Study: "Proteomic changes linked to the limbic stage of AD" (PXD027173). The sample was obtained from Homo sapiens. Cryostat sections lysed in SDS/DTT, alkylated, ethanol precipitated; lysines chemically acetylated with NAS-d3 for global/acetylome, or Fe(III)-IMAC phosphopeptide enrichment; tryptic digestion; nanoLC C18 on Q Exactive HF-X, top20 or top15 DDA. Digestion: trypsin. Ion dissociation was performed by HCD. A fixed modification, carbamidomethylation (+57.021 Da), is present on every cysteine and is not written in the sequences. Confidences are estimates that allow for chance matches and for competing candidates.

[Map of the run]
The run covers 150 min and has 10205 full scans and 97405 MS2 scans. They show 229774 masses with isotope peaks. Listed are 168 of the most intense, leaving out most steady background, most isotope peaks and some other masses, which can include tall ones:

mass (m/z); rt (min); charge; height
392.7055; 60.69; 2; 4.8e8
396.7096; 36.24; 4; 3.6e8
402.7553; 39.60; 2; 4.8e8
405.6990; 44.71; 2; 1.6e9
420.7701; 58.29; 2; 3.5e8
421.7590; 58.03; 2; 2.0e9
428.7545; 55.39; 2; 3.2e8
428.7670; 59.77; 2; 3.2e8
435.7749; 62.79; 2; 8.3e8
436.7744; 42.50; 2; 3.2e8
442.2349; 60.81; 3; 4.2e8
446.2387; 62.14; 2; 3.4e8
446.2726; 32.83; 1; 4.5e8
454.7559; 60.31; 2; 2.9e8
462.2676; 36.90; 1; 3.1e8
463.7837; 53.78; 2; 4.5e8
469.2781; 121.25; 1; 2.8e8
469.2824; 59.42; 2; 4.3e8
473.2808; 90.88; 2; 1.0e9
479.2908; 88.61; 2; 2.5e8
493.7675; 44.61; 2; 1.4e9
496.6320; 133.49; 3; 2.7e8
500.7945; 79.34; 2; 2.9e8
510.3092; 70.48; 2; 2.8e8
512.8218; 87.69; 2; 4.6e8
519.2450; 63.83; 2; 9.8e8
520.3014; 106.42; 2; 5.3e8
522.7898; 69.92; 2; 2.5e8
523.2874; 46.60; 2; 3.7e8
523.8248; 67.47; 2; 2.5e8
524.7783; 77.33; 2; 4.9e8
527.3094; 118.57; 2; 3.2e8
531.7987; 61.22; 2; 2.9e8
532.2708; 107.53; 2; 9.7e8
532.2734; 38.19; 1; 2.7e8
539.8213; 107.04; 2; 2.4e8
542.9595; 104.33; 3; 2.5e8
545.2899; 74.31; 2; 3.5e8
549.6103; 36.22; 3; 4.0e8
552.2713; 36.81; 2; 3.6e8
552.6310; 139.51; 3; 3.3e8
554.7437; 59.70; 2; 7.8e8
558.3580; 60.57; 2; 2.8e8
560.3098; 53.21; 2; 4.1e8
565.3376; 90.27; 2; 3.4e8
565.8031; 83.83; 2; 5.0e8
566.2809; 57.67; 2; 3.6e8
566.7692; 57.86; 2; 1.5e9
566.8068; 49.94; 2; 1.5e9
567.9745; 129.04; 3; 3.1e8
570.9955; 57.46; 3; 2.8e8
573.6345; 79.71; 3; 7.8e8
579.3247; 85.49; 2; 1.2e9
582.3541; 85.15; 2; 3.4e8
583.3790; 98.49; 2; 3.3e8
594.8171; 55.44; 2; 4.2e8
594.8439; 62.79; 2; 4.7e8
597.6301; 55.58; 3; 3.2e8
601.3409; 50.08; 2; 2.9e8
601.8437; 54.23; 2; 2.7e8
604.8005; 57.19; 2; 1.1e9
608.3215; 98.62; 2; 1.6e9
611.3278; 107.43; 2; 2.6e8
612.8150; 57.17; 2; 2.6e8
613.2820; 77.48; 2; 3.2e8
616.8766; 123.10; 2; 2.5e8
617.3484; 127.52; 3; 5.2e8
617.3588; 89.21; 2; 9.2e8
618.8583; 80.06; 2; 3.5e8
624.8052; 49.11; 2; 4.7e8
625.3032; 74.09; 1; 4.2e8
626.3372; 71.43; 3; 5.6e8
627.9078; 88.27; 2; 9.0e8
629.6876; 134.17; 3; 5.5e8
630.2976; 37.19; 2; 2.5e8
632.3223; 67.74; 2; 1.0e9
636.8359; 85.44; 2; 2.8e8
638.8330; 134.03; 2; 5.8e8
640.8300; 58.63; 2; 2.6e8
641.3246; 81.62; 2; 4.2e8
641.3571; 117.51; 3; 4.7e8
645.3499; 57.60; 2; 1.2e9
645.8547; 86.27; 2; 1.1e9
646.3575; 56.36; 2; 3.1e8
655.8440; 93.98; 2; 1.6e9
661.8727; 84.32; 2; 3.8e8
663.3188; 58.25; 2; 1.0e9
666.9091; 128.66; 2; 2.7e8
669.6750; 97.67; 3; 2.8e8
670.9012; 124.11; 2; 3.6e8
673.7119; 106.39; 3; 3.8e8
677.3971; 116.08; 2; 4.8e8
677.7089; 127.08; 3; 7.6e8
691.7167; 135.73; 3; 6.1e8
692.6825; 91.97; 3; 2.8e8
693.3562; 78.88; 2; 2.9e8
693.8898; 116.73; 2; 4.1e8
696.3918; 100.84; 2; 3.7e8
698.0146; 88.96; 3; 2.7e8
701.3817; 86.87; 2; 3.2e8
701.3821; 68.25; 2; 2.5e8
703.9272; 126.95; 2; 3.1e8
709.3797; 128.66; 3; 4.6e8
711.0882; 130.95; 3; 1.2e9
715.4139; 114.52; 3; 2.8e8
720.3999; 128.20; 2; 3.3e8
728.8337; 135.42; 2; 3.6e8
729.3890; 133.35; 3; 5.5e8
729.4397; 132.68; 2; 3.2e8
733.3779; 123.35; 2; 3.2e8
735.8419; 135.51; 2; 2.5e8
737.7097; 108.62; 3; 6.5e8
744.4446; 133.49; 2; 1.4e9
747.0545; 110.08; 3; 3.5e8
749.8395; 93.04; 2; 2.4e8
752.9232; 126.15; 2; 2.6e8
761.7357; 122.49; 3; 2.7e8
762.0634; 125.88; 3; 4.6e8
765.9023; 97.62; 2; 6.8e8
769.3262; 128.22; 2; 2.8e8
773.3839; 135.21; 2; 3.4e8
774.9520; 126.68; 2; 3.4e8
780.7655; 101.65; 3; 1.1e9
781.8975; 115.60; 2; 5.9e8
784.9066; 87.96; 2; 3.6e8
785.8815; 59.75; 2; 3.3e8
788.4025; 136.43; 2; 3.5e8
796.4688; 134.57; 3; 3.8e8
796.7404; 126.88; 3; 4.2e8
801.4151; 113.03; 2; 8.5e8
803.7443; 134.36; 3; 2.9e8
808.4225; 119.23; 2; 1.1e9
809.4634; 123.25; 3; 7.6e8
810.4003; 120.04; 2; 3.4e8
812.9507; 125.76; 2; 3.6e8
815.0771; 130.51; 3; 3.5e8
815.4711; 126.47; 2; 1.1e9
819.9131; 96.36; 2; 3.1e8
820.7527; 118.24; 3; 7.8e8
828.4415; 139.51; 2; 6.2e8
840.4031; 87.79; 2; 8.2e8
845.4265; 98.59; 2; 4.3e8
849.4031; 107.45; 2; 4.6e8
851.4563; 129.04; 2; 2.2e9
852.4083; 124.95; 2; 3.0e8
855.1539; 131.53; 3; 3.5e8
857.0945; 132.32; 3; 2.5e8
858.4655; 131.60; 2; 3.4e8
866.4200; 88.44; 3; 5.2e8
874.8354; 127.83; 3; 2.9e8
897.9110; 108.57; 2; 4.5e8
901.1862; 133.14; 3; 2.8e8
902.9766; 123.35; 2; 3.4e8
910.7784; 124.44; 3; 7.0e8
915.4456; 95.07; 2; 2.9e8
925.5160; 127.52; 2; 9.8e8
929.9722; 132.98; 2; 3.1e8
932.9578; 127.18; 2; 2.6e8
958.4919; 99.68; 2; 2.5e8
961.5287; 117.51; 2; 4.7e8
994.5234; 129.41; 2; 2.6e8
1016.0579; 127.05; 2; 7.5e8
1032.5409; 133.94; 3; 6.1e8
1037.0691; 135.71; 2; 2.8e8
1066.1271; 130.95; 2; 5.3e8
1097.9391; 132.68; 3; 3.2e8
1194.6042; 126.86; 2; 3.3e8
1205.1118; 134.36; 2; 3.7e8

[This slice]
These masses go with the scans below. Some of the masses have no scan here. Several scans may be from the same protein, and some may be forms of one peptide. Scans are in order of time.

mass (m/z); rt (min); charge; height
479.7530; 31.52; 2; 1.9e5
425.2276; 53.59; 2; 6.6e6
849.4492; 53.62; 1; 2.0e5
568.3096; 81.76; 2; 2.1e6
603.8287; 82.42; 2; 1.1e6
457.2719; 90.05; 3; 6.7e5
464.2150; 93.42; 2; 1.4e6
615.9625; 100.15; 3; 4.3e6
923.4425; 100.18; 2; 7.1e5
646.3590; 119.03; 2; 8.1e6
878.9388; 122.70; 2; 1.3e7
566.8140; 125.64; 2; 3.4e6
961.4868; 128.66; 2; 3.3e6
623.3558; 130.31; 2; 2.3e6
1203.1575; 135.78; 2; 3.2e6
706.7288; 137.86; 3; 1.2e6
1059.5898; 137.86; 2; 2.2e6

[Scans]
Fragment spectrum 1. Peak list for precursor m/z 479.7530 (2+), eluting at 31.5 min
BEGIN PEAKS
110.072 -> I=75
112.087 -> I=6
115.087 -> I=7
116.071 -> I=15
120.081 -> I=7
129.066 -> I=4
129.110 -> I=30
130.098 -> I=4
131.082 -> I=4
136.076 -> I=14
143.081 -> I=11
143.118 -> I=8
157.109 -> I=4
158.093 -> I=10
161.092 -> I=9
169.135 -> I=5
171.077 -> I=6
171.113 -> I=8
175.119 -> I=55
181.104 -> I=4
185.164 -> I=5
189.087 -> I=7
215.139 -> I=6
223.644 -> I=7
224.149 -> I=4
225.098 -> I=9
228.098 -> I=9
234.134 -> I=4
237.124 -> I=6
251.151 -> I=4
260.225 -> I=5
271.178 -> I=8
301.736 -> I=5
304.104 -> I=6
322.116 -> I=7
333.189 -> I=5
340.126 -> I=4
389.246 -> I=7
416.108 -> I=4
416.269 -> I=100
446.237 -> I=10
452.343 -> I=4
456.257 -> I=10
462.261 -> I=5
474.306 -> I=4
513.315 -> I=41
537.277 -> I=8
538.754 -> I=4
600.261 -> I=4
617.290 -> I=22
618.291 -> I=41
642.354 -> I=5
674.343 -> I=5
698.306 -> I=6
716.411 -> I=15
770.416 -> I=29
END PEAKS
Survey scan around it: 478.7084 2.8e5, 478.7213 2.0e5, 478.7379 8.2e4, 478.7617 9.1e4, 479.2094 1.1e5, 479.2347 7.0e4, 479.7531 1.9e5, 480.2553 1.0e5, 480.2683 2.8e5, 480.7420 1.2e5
Top candidate: STGAEPGLAR (85%)
Source protein: OTU domain-containing protein 7A (OTUD7A, Q8TE49) (or a close relative)
Fragment annotation:
imm R-NH3	112.087
y(1)-H2O	157.109
y(1)-NH3	158.093
a(2)	161.092
b(2)-H2O	171.077
y(1)	175.119
b(2)	189.087
b(3)-H2O	228.098
y(4)	416.269
y(5)	513.315
b(7)	600.261
y(6)	642.354
y(8)	770.416

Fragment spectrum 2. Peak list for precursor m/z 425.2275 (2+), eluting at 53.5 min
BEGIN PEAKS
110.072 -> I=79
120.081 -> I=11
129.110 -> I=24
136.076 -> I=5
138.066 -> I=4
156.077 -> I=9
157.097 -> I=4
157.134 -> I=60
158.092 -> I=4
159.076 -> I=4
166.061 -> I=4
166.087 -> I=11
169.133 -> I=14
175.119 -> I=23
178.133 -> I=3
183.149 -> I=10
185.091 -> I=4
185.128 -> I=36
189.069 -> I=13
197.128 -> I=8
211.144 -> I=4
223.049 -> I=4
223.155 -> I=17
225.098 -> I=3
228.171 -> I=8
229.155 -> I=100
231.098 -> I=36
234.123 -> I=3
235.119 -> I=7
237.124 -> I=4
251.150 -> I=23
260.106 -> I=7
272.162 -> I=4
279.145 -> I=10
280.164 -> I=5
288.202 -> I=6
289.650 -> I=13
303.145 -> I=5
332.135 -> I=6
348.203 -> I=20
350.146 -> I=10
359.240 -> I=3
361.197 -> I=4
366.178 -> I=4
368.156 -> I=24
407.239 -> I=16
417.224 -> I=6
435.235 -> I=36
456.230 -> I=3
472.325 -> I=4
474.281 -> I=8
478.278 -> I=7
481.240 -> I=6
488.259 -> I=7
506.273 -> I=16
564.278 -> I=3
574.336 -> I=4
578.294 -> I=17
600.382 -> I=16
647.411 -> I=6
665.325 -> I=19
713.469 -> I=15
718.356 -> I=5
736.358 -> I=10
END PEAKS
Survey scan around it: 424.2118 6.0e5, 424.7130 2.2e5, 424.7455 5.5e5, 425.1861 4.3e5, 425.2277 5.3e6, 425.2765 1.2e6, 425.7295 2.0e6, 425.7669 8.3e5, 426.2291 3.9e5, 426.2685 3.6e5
Top candidate: LASPIHPD (99%)
Source protein: Excitatory amino acid transporter 2 (SLC1A2, P43004)
Fragment annotation:
imm H	110.072
a(2)	157.134
b(2)	185.128
y(2)	231.098
b(3)	272.162
y(5)(2+)	289.650
PIH internal	348.203
y(3)-H2O	350.146
y(3)	368.156
SPIH internal	435.235
y(4)	481.240
y(5)	578.294
y(6)	665.325
y(7)-H2O	718.356
y(7)	736.358

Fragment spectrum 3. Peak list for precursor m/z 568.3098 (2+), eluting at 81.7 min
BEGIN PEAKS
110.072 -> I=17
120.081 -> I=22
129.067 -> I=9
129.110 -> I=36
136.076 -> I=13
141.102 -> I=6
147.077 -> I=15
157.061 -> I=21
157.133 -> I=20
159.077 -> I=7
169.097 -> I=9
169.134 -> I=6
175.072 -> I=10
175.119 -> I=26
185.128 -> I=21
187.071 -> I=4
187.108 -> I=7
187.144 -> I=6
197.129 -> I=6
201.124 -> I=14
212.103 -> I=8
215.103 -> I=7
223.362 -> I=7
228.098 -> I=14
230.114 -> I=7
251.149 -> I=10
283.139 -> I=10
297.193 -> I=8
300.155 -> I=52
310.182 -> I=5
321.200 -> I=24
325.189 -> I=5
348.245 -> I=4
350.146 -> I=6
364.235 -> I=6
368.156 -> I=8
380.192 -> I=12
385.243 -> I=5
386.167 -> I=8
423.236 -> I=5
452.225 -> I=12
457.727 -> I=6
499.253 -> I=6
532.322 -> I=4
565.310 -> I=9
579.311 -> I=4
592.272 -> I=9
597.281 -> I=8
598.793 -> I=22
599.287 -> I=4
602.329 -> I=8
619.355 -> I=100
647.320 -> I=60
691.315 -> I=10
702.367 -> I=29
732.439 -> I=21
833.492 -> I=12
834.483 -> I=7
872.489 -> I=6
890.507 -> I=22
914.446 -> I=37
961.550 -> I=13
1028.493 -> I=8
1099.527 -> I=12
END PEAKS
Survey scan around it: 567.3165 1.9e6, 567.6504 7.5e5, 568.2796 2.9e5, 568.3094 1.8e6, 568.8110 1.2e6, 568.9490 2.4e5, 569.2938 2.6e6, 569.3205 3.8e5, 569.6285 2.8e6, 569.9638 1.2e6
Top candidate: SSAGTLPVTFR (99%)
Source protein: Excitatory amino acid transporter 2 (SLC1A2, P43004)
Fragment annotation:
imm F	120.081
a(2)	147.077
b(2)-H2O	157.061
b(2)	175.072
y(1)	175.119
AGT-H2O internal	212.103
b(3)-H2O	228.098
AGT internal	230.114
y(5)(2+)	310.182
b(5)-H2O	386.167
y(3)	423.236
b(6)-H2O	499.253
y(5)-NH3	602.329
y(5)	619.355
y(6)	732.439
y(7)	833.492
y(8)-H2O	872.489
y(8)	890.507
y(9)	961.550

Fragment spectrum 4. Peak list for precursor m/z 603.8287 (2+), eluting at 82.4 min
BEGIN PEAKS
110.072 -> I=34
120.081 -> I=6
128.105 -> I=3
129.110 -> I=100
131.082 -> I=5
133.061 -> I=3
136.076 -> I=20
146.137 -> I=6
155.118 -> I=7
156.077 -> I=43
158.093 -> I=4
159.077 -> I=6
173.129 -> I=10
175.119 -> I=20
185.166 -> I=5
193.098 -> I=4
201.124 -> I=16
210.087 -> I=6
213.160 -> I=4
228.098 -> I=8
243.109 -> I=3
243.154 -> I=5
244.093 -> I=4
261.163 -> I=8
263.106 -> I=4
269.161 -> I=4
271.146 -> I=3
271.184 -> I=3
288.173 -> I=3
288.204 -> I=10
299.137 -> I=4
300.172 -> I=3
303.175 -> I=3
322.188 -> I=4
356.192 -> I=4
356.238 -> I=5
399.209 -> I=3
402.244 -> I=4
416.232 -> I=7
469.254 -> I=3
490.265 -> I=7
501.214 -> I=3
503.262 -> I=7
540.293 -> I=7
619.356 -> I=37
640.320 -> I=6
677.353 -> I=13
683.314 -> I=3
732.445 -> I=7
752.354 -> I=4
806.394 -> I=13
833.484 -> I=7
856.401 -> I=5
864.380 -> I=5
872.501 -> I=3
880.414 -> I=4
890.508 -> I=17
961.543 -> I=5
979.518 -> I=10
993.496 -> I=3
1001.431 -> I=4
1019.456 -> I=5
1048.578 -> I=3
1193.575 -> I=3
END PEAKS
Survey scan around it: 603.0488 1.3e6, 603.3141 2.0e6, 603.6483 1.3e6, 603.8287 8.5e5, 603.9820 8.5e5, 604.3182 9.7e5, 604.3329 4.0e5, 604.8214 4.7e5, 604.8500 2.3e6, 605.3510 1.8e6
Against scan 3, the neutral mass is about 71.04 Da heavier. The peaks in common include scan 3's y(1), y(5), y(6), y(7), y(8) and y(9).
Top candidate: ASSAGTLPVTFR (99%)
Source protein: Excitatory amino acid transporter 2 (SLC1A2, P43004)
Fragment annotation:
imm F	120.081
a(2)	131.082
y(1)-NH3	158.093
b(2)	159.077
y(1)	175.119
b(3)-H2O	228.098
b(4)-H2O	299.137
y(2)	322.188
y(5)	619.356
y(6)	732.445
y(7)	833.484
y(8)-H2O	872.501
y(8)	890.508
y(9)	961.543
y(10)	1048.578

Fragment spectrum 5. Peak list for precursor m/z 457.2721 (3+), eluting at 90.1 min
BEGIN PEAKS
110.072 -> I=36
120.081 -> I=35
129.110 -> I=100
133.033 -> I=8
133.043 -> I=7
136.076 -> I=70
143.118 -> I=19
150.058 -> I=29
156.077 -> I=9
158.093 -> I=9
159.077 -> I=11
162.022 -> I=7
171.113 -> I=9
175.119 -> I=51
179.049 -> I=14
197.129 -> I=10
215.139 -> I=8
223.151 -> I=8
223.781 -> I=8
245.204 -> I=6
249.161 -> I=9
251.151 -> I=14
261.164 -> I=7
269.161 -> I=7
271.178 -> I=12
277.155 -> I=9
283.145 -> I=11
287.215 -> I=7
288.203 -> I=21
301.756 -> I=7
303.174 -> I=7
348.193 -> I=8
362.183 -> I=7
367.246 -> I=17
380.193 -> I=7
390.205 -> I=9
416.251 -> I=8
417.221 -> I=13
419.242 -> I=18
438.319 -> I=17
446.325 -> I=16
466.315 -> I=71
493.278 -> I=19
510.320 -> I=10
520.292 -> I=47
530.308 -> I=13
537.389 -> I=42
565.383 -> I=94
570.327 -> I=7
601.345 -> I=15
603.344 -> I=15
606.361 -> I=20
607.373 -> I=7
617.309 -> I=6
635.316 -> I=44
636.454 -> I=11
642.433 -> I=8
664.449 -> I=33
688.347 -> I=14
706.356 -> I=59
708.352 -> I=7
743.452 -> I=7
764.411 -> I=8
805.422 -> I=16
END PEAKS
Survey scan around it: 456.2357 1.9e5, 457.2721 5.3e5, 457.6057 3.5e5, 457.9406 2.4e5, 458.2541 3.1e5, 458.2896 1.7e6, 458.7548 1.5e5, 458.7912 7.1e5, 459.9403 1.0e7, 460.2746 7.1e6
Top candidate: RPIVVVADTMLR (99%)
Source protein: OTU domain-containing protein 7A (OTUD7A, Q8TE49) (or a close relative)
Fragment annotation:
VA-CO internal	143.118
y(1)-NH3	158.093
VA internal	171.113
y(1)	175.119
y(2)-NH3	271.178
y(2)	288.203
b(3)	367.246
y(3)	419.242
a(4)	438.319
b(4)	466.315
y(9)-H2O(2+)	493.278
y(4)	520.292
a(5)	537.389
b(5)	565.383
y(5)-H2O	617.309
y(5)	635.316
a(6)	636.454
b(6)	664.449
y(6)-H2O	688.347
y(6)	706.356
y(7)	805.422

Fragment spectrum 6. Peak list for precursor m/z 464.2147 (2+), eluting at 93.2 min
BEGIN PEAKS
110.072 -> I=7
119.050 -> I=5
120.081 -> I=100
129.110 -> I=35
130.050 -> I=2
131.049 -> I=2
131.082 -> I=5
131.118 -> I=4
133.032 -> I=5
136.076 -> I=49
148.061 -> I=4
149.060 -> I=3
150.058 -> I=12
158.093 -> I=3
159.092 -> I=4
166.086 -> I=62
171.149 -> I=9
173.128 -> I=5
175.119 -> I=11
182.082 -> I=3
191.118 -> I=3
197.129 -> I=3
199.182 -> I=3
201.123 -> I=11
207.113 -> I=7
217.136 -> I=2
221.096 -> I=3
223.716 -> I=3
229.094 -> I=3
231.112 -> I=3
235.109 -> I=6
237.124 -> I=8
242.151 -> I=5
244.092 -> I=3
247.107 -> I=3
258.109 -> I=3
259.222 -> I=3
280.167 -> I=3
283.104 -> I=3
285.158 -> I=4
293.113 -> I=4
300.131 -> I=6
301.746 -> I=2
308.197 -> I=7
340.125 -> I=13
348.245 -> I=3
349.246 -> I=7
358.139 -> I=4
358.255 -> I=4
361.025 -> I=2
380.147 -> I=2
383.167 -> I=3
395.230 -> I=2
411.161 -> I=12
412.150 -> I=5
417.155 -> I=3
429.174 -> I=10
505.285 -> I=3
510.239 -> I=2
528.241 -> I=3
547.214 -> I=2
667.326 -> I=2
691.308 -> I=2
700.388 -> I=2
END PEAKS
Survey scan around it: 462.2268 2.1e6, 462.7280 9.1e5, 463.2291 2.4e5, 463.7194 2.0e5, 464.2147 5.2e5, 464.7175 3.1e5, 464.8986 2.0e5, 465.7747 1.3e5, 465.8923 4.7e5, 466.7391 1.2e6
Top candidate: ENNAVYAF (98%)
Source protein: Adapter SH3BGRL (SH3BGRL, O75368)
Fragment annotation:
imm F	120.081
imm Y	136.076
y(1)	166.086
YA-CO internal	207.113
NN internal	229.094
YA internal	235.109
y(2)	237.124
b(2)	244.092
NAV internal	285.158
NNA internal	300.131
b(3)-H2O	340.125
b(3)	358.139
b(4)-H2O	411.161
b(4)-NH3	412.150
b(4)	429.174
b(5)-H2O	510.239
b(5)	528.241
b(6)	691.308

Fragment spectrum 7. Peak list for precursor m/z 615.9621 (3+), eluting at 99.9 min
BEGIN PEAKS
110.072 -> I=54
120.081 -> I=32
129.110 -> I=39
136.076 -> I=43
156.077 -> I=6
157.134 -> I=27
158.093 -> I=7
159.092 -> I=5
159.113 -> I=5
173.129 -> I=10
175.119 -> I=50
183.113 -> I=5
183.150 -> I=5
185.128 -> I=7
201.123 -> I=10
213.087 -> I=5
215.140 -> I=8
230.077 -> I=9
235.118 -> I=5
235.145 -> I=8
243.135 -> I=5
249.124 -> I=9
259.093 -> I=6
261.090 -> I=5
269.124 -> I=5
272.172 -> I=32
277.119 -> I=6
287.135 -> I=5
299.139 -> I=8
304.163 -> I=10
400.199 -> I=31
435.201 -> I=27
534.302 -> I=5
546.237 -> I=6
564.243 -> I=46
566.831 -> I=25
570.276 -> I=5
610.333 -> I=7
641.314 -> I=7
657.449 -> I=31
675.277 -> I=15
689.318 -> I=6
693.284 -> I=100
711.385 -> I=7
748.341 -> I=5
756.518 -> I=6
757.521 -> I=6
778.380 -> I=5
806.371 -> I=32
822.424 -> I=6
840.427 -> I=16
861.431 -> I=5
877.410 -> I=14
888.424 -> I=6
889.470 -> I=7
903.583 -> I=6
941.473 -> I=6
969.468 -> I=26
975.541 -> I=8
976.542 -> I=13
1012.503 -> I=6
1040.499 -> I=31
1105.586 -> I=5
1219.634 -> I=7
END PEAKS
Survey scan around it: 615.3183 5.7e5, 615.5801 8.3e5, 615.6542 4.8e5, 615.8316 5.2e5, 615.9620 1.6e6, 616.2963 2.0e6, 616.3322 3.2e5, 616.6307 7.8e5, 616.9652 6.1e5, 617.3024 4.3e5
Top candidate: YVHPLTEEAIEEMER (99%)
Source protein: Ferrochelatase, mitochondrial (FECH, P22830)
Fragment annotation:
imm H	110.072
imm Y	136.076
AI-CO internal	157.134
y(1)-NH3	158.093
y(1)	175.119
AI internal	185.128
LT internal	215.140
HP internal	235.118
a(2)	235.145
IE internal	243.135
b(4)(2+)	249.124
EE internal	259.093
EM internal	261.090
y(2)-NH3	287.135
y(2)	304.163
b(3)	400.199
y(3)	435.201
y(4)-H2O	546.237
y(4)	564.243
PLTEE internal	570.276
b(5)	610.333
PLTEEA internal	641.314
y(5)-H2O	675.277
y(5)	693.284
b(6)	711.385
y(6)	806.371
b(7)-H2O	822.424
b(7)	840.427
y(7)	877.410
a(8)	941.473
b(8)	969.468
b(9)	1040.499

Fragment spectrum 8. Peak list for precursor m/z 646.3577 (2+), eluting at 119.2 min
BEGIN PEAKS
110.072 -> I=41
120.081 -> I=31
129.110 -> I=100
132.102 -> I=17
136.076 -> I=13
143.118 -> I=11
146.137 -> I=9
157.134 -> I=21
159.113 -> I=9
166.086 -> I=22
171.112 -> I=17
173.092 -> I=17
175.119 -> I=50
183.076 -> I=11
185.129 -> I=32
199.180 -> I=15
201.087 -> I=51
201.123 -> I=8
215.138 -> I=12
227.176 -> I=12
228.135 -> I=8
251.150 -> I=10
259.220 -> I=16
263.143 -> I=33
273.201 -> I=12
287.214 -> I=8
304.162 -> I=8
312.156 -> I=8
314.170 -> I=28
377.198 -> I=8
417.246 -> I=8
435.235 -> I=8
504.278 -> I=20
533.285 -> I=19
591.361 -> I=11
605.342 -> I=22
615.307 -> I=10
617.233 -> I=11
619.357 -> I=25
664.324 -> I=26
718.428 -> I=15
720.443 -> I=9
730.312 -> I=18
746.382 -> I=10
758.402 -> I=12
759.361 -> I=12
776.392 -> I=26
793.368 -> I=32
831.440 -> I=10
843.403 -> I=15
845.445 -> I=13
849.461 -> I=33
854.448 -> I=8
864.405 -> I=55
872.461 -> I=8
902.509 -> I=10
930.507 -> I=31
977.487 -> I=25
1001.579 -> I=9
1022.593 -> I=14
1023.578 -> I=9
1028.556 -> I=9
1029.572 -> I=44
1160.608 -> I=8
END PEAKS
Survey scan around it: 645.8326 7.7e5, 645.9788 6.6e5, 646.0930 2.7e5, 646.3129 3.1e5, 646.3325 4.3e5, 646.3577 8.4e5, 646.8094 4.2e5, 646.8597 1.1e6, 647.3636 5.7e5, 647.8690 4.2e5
Top candidate: LASPIHPDVVML (99%)
Source protein: Excitatory amino acid transporter 2 (SLC1A2, P43004)
Fragment annotation:
imm H	110.072
y(1)	132.102
a(2)	157.134
b(2)	185.129
y(2)	263.143
PDV internal	312.156
DVV internal	314.170
SPIH internal	435.235
a(6)	591.361
b(6)	619.357
b(8)	831.440
a(9)	902.509
b(9)	930.507
a(10)	1001.579
b(10)	1029.572
b(11)	1160.608

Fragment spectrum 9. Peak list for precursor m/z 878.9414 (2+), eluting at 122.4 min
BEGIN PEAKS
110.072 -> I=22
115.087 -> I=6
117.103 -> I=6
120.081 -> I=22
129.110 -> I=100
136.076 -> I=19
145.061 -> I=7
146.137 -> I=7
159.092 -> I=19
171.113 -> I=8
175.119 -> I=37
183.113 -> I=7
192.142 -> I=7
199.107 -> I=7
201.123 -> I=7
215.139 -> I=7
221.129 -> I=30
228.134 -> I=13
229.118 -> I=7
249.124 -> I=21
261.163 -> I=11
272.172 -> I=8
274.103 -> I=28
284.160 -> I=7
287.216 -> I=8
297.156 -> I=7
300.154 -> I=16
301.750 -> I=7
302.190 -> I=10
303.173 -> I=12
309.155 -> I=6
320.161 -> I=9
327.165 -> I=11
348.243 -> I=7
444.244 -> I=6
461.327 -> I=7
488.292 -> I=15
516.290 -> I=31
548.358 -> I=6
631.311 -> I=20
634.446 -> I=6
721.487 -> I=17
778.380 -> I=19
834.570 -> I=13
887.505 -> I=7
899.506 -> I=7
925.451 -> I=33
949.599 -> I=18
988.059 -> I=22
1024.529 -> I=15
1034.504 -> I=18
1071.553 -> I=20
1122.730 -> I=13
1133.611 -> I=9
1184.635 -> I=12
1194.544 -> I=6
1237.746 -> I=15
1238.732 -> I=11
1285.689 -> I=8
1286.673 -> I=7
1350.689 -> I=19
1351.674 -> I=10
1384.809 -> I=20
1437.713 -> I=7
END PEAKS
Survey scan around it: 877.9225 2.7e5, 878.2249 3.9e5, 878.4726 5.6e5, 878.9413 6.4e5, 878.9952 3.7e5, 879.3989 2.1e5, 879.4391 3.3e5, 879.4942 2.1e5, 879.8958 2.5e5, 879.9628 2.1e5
Top candidate: MGGPETLGDVHDFLLR (90%)
Source protein: Ferrochelatase, mitochondrial (FECH, P22830)
Fragment annotation:
imm H	110.072
imm F	120.081
y(1)	175.119
y(4)	548.358
y(7)	899.506
y(9)	1071.553
y(10)	1184.635
y(11)	1285.689

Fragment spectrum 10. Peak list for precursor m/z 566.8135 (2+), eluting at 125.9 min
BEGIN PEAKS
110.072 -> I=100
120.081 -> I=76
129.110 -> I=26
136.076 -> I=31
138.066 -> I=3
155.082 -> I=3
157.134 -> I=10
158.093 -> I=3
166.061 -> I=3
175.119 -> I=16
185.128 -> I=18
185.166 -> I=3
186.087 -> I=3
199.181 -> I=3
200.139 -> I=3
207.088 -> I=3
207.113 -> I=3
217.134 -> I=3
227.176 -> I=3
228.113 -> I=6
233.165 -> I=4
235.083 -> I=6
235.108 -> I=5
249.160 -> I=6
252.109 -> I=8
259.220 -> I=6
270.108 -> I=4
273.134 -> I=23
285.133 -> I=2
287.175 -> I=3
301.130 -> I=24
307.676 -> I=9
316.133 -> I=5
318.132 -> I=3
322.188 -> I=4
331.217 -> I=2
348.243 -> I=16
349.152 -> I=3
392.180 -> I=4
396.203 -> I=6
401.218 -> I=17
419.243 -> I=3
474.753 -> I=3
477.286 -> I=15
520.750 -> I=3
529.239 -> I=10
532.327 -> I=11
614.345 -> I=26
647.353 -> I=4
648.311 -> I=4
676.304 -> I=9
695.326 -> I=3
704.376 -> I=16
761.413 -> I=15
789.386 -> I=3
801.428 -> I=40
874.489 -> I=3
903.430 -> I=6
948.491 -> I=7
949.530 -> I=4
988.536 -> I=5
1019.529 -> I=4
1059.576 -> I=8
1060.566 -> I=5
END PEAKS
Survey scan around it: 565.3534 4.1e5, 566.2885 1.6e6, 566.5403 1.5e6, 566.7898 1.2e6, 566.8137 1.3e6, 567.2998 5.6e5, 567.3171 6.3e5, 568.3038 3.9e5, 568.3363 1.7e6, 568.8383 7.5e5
Top candidate: IAFPGDILMR (99%)
Source protein: Excitatory amino acid transporter 2 (SLC1A2, P43004)
Fragment annotation:
imm F	120.081
a(2)	157.134
y(1)-NH3	158.093
y(1)	175.119
b(2)	185.128
PGD internal	270.108
y(7)(2+)	401.218
y(3)	419.243
y(8)(2+)	474.753
y(4)	532.327
y(5)	647.353
y(6)	704.376
y(7)	801.428
y(8)	948.491
y(9)	1019.529

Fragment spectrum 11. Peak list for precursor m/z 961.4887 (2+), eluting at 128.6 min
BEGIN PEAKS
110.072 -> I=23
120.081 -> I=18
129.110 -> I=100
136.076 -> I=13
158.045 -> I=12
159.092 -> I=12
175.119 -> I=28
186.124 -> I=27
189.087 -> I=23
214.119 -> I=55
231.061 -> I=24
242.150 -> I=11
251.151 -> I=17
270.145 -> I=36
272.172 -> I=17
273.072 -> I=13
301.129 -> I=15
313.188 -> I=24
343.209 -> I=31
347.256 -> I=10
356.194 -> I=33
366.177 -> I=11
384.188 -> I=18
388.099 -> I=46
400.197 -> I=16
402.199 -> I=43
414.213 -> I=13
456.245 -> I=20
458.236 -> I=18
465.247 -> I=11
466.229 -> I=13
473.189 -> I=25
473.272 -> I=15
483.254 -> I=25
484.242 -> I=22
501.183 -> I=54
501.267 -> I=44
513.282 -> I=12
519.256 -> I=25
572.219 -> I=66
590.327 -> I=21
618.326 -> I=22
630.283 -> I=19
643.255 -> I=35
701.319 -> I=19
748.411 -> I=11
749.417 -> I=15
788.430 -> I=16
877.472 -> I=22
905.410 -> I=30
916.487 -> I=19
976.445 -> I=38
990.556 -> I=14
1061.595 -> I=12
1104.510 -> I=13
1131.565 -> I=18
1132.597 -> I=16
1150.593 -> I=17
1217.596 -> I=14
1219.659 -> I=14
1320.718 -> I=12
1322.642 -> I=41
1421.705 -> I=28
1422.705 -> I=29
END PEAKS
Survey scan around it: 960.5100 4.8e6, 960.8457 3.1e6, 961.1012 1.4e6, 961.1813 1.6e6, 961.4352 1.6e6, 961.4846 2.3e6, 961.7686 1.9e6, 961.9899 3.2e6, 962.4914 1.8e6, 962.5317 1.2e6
Top candidate: TSVNVVGDSFGAGIVYHLS (99%)
Source protein: Excitatory amino acid transporter 2 (SLC1A2, P43004)
Fragment annotation:
imm H	110.072
imm F	120.081
imm Y	136.076
b(2)	189.087
AGI internal	242.150
b(3)-H2O	270.145
VNV internal	313.188
y(3)	356.194
b(4)-H2O	384.188
VYH internal	400.197
b(4)	402.199
YHL internal	414.213
a(5)	473.272
b(5)-H2O	483.254
b(5)-NH3	484.242
b(5)	501.267
IVYH internal	513.282
y(4)	519.256
y(5)	618.326
y(7)	788.430
y(9)	916.487
y(11)	1150.593
y(13)	1322.642
y(14)	1421.705
y(14) isotope	1422.705

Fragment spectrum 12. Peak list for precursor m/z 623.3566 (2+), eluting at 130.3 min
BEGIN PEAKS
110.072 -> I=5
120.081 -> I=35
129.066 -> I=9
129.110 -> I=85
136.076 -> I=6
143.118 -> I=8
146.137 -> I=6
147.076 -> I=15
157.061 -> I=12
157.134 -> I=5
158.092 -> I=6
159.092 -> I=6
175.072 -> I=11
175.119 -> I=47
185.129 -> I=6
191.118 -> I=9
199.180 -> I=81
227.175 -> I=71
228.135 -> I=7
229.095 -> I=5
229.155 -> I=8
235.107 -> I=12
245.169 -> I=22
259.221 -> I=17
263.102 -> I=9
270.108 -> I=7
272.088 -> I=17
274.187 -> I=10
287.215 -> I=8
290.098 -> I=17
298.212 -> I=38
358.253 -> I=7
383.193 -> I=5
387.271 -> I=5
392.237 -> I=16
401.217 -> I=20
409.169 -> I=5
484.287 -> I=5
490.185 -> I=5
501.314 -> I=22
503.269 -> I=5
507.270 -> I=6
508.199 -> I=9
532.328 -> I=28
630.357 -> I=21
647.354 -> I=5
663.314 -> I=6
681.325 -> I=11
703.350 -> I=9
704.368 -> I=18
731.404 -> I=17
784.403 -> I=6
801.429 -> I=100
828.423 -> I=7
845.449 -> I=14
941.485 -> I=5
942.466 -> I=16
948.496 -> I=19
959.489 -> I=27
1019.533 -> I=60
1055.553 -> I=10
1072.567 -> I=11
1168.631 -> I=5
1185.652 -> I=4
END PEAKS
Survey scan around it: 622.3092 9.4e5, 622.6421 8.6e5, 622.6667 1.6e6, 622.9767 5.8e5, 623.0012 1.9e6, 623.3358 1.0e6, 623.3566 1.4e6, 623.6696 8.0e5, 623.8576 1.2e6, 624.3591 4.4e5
Against scan 10, the neutral mass is about 113.09 Da heavier. The peaks in common include that scan's y(1), y(4), y(5), y(7), y(7)(2+), y(8) and y(9). Moved by the same mass: that scan's b(2) to 298.212 (b(3) here).
Top candidate: LIAFPGDILMR (99%)
Source protein: Excitatory amino acid transporter 2 (SLC1A2, P43004)
Fragment annotation:
imm F	120.081
IA-CO internal	157.134
y(1)-NH3	158.092
y(1)	175.119
IA internal	185.129
a(2)	199.180
b(2)	227.175
PGD internal	270.108
b(3)	298.212
PGDI internal	383.193
y(7)(2+)	401.217
y(4)	532.328
y(5)	647.354
y(7)-NH3	784.403
y(7)	801.429
y(8)	948.496
y(9)	1019.533

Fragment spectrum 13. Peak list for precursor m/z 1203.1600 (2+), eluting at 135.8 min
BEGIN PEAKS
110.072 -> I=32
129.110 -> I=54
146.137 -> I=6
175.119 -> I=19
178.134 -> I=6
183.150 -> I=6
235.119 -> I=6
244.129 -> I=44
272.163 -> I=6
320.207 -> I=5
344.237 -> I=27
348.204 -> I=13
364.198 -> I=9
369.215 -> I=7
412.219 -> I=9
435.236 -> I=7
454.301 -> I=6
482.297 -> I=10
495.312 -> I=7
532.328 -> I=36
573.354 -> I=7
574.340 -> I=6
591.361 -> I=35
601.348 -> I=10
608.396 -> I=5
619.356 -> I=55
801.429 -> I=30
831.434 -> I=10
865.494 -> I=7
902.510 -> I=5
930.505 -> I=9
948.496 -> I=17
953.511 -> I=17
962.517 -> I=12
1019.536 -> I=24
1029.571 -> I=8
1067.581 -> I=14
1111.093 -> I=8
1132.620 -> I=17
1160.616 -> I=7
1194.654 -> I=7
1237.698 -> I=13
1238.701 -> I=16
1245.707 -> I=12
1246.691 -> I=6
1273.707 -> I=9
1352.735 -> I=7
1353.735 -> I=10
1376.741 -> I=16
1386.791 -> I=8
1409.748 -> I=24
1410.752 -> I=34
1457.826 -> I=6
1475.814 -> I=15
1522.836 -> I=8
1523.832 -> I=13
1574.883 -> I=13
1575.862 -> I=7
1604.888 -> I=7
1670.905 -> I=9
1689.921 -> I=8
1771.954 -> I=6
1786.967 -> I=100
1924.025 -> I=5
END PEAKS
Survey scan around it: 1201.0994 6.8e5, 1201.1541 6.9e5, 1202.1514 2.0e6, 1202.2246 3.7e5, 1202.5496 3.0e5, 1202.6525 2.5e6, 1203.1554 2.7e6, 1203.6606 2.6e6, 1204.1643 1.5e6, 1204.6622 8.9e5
Compared with scan 8, this peptide measures about 1113.60 Da heavier. Recurring here: scan 8's b(6), b(8), b(9), b(10) and b(11). Shifted by that mass: that scan's y(1) to 1245.707 (y(11) here), y(2) to 1376.741 (y(12) here).
Top candidate: LASPIHPDVVMLIAFPGDILMR (99%)
Source protein: Excitatory amino acid transporter 2 (SLC1A2, P43004)
Fragment annotation:
imm H	110.072
y(1)	175.119
HP internal	235.119
b(3)	272.163
PIH internal	348.204
b(4)	369.215
SPIH internal	435.236
a(5)	454.301
b(5)	482.297
y(4)	532.328
a(6)	591.361
b(6)-H2O	601.348
b(6)	619.356
y(7)	801.429
b(8)	831.434
a(9)	902.510
b(9)	930.505
y(8)	948.496
y(17)-H2O(2+)	953.511
y(17)(2+)	962.517
y(9)	1019.536
b(10)	1029.571
y(19)(2+)	1067.581
y(20)(2+)	1111.093
y(10)	1132.620
b(11)	1160.616
p-NH3(2+)	1194.654
y(11)	1245.707
b(12)	1273.707
y(12)	1376.741
b(13)	1386.791
b(14)	1457.826
y(13)	1475.814
y(14)	1574.883
b(15)	1604.888
y(15)	1689.921
y(16)	1786.967
y(17)	1924.025

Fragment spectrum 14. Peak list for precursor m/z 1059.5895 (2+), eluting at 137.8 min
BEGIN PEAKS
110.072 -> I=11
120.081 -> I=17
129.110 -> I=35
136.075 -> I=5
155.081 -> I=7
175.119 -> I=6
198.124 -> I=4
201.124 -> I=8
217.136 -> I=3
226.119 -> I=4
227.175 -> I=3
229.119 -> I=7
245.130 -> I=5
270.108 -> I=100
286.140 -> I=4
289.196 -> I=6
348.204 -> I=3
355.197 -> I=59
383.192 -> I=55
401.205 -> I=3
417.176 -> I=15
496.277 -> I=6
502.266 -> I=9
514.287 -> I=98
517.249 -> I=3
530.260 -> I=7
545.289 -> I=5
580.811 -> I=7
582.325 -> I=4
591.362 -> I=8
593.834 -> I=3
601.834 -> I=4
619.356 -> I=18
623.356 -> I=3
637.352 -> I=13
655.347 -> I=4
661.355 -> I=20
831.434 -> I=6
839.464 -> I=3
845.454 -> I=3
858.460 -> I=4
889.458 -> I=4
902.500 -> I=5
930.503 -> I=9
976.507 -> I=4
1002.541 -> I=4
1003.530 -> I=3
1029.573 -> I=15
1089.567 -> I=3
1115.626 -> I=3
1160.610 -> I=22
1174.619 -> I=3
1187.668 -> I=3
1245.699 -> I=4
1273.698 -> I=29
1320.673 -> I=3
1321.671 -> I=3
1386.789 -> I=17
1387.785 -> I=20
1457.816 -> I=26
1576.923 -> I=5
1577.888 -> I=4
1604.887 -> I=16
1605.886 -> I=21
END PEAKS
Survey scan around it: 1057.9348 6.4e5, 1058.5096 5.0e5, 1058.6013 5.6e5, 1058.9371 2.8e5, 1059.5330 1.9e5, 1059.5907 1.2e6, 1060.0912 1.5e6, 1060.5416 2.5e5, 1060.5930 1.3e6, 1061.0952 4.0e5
Compared with scan 13, this peptide measures about 287.14 Da lighter. Recurring here: that scan's b(8), b(9), b(10), b(11), b(12), b(13), b(14) and b(15). Shifted by that mass: scan 13's y(7) to 514.287 (y(5) here), y(8) to 661.355 (y(6) here).
Top candidate: LASPIHPDVVMLIAFPGDIL (90%)
Source protein: Excitatory amino acid transporter 2 (SLC1A2, P43004)
Fragment annotation:
imm H	110.072
imm F	120.081
PG internal	155.081
DI-CO internal	201.124
ML-CO internal	217.136
y(2)-H2O	227.175
DI internal	229.119
ML internal	245.130
PGD internal	270.108
GDI internal	286.140
PIH internal	348.204
PGDI internal	383.192
FPGD internal	417.176
y(5)-H2O	496.277
y(5)	514.287
b(11)(2+)	580.811
a(6)	591.362
b(6)	619.356
b(12)(2+)	637.352
PDVVML internal	655.347
y(6)	661.355
b(8)	831.434
b(9)	930.503
b(10)	1029.573
b(11)	1160.610
a(12)	1245.699
b(12)	1273.698
b(13)	1386.789
b(13) isotope	1387.785
b(14)	1457.816
b(15)	1604.887
b(15) isotope	1605.886

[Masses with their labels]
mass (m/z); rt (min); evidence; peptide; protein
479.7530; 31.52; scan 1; STGAEPGLAR; OTUD7A (or a close relative)
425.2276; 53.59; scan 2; LASPIHPD; SLC1A2
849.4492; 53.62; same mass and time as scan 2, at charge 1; LASPIHPD; SLC1A2
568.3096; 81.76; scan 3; SSAGTLPVTFR; SLC1A2
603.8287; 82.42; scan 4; ASSAGTLPVTFR; SLC1A2
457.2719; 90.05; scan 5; RPIVVVADTMLR; OTUD7A (or a close relative)
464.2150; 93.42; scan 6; ENNAVYAF; SH3BGRL
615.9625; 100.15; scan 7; YVHPLTEEAIEEMER; FECH
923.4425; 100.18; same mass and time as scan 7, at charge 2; YVHPLTEEAIEEMER; FECH
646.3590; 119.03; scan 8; LASPIHPDVVML; SLC1A2
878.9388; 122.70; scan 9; MGGPETLGDVHDFLLR; FECH
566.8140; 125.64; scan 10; IAFPGDILMR; SLC1A2
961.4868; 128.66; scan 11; TSVNVVGDSFGAGIVYHLS; SLC1A2
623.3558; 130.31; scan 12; LIAFPGDILMR; SLC1A2
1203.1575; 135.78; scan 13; LASPIHPDVVMLIAFPGDILMR; SLC1A2
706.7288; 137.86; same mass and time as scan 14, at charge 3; LASPIHPDVVMLIAFPGDIL; SLC1A2
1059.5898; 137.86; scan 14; LASPIHPDVVMLIAFPGDIL; SLC1A2

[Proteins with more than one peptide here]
- Scans 1 and 5: 2 peptides of OTU domain-containing protein 7A (OTUD7A, Q8TE49). These scans cover residues 37-46 and 317-328 of its 926 residues. Each could also come from a close relative.
- Scans 2, 3, 4, 8, 10, 11, 12, 13 and 14: 9 peptides of Excitatory amino acid transporter 2 (SLC1A2, P43004). These scans cover residues 66-87, 362-373 and 479-497 of its 574 residues.
- Scans 7 and 9: 2 peptides of Ferrochelatase, mitochondrial (FECH, P22830). These scans cover residues 76-91 and 165-179 of its 423 residues.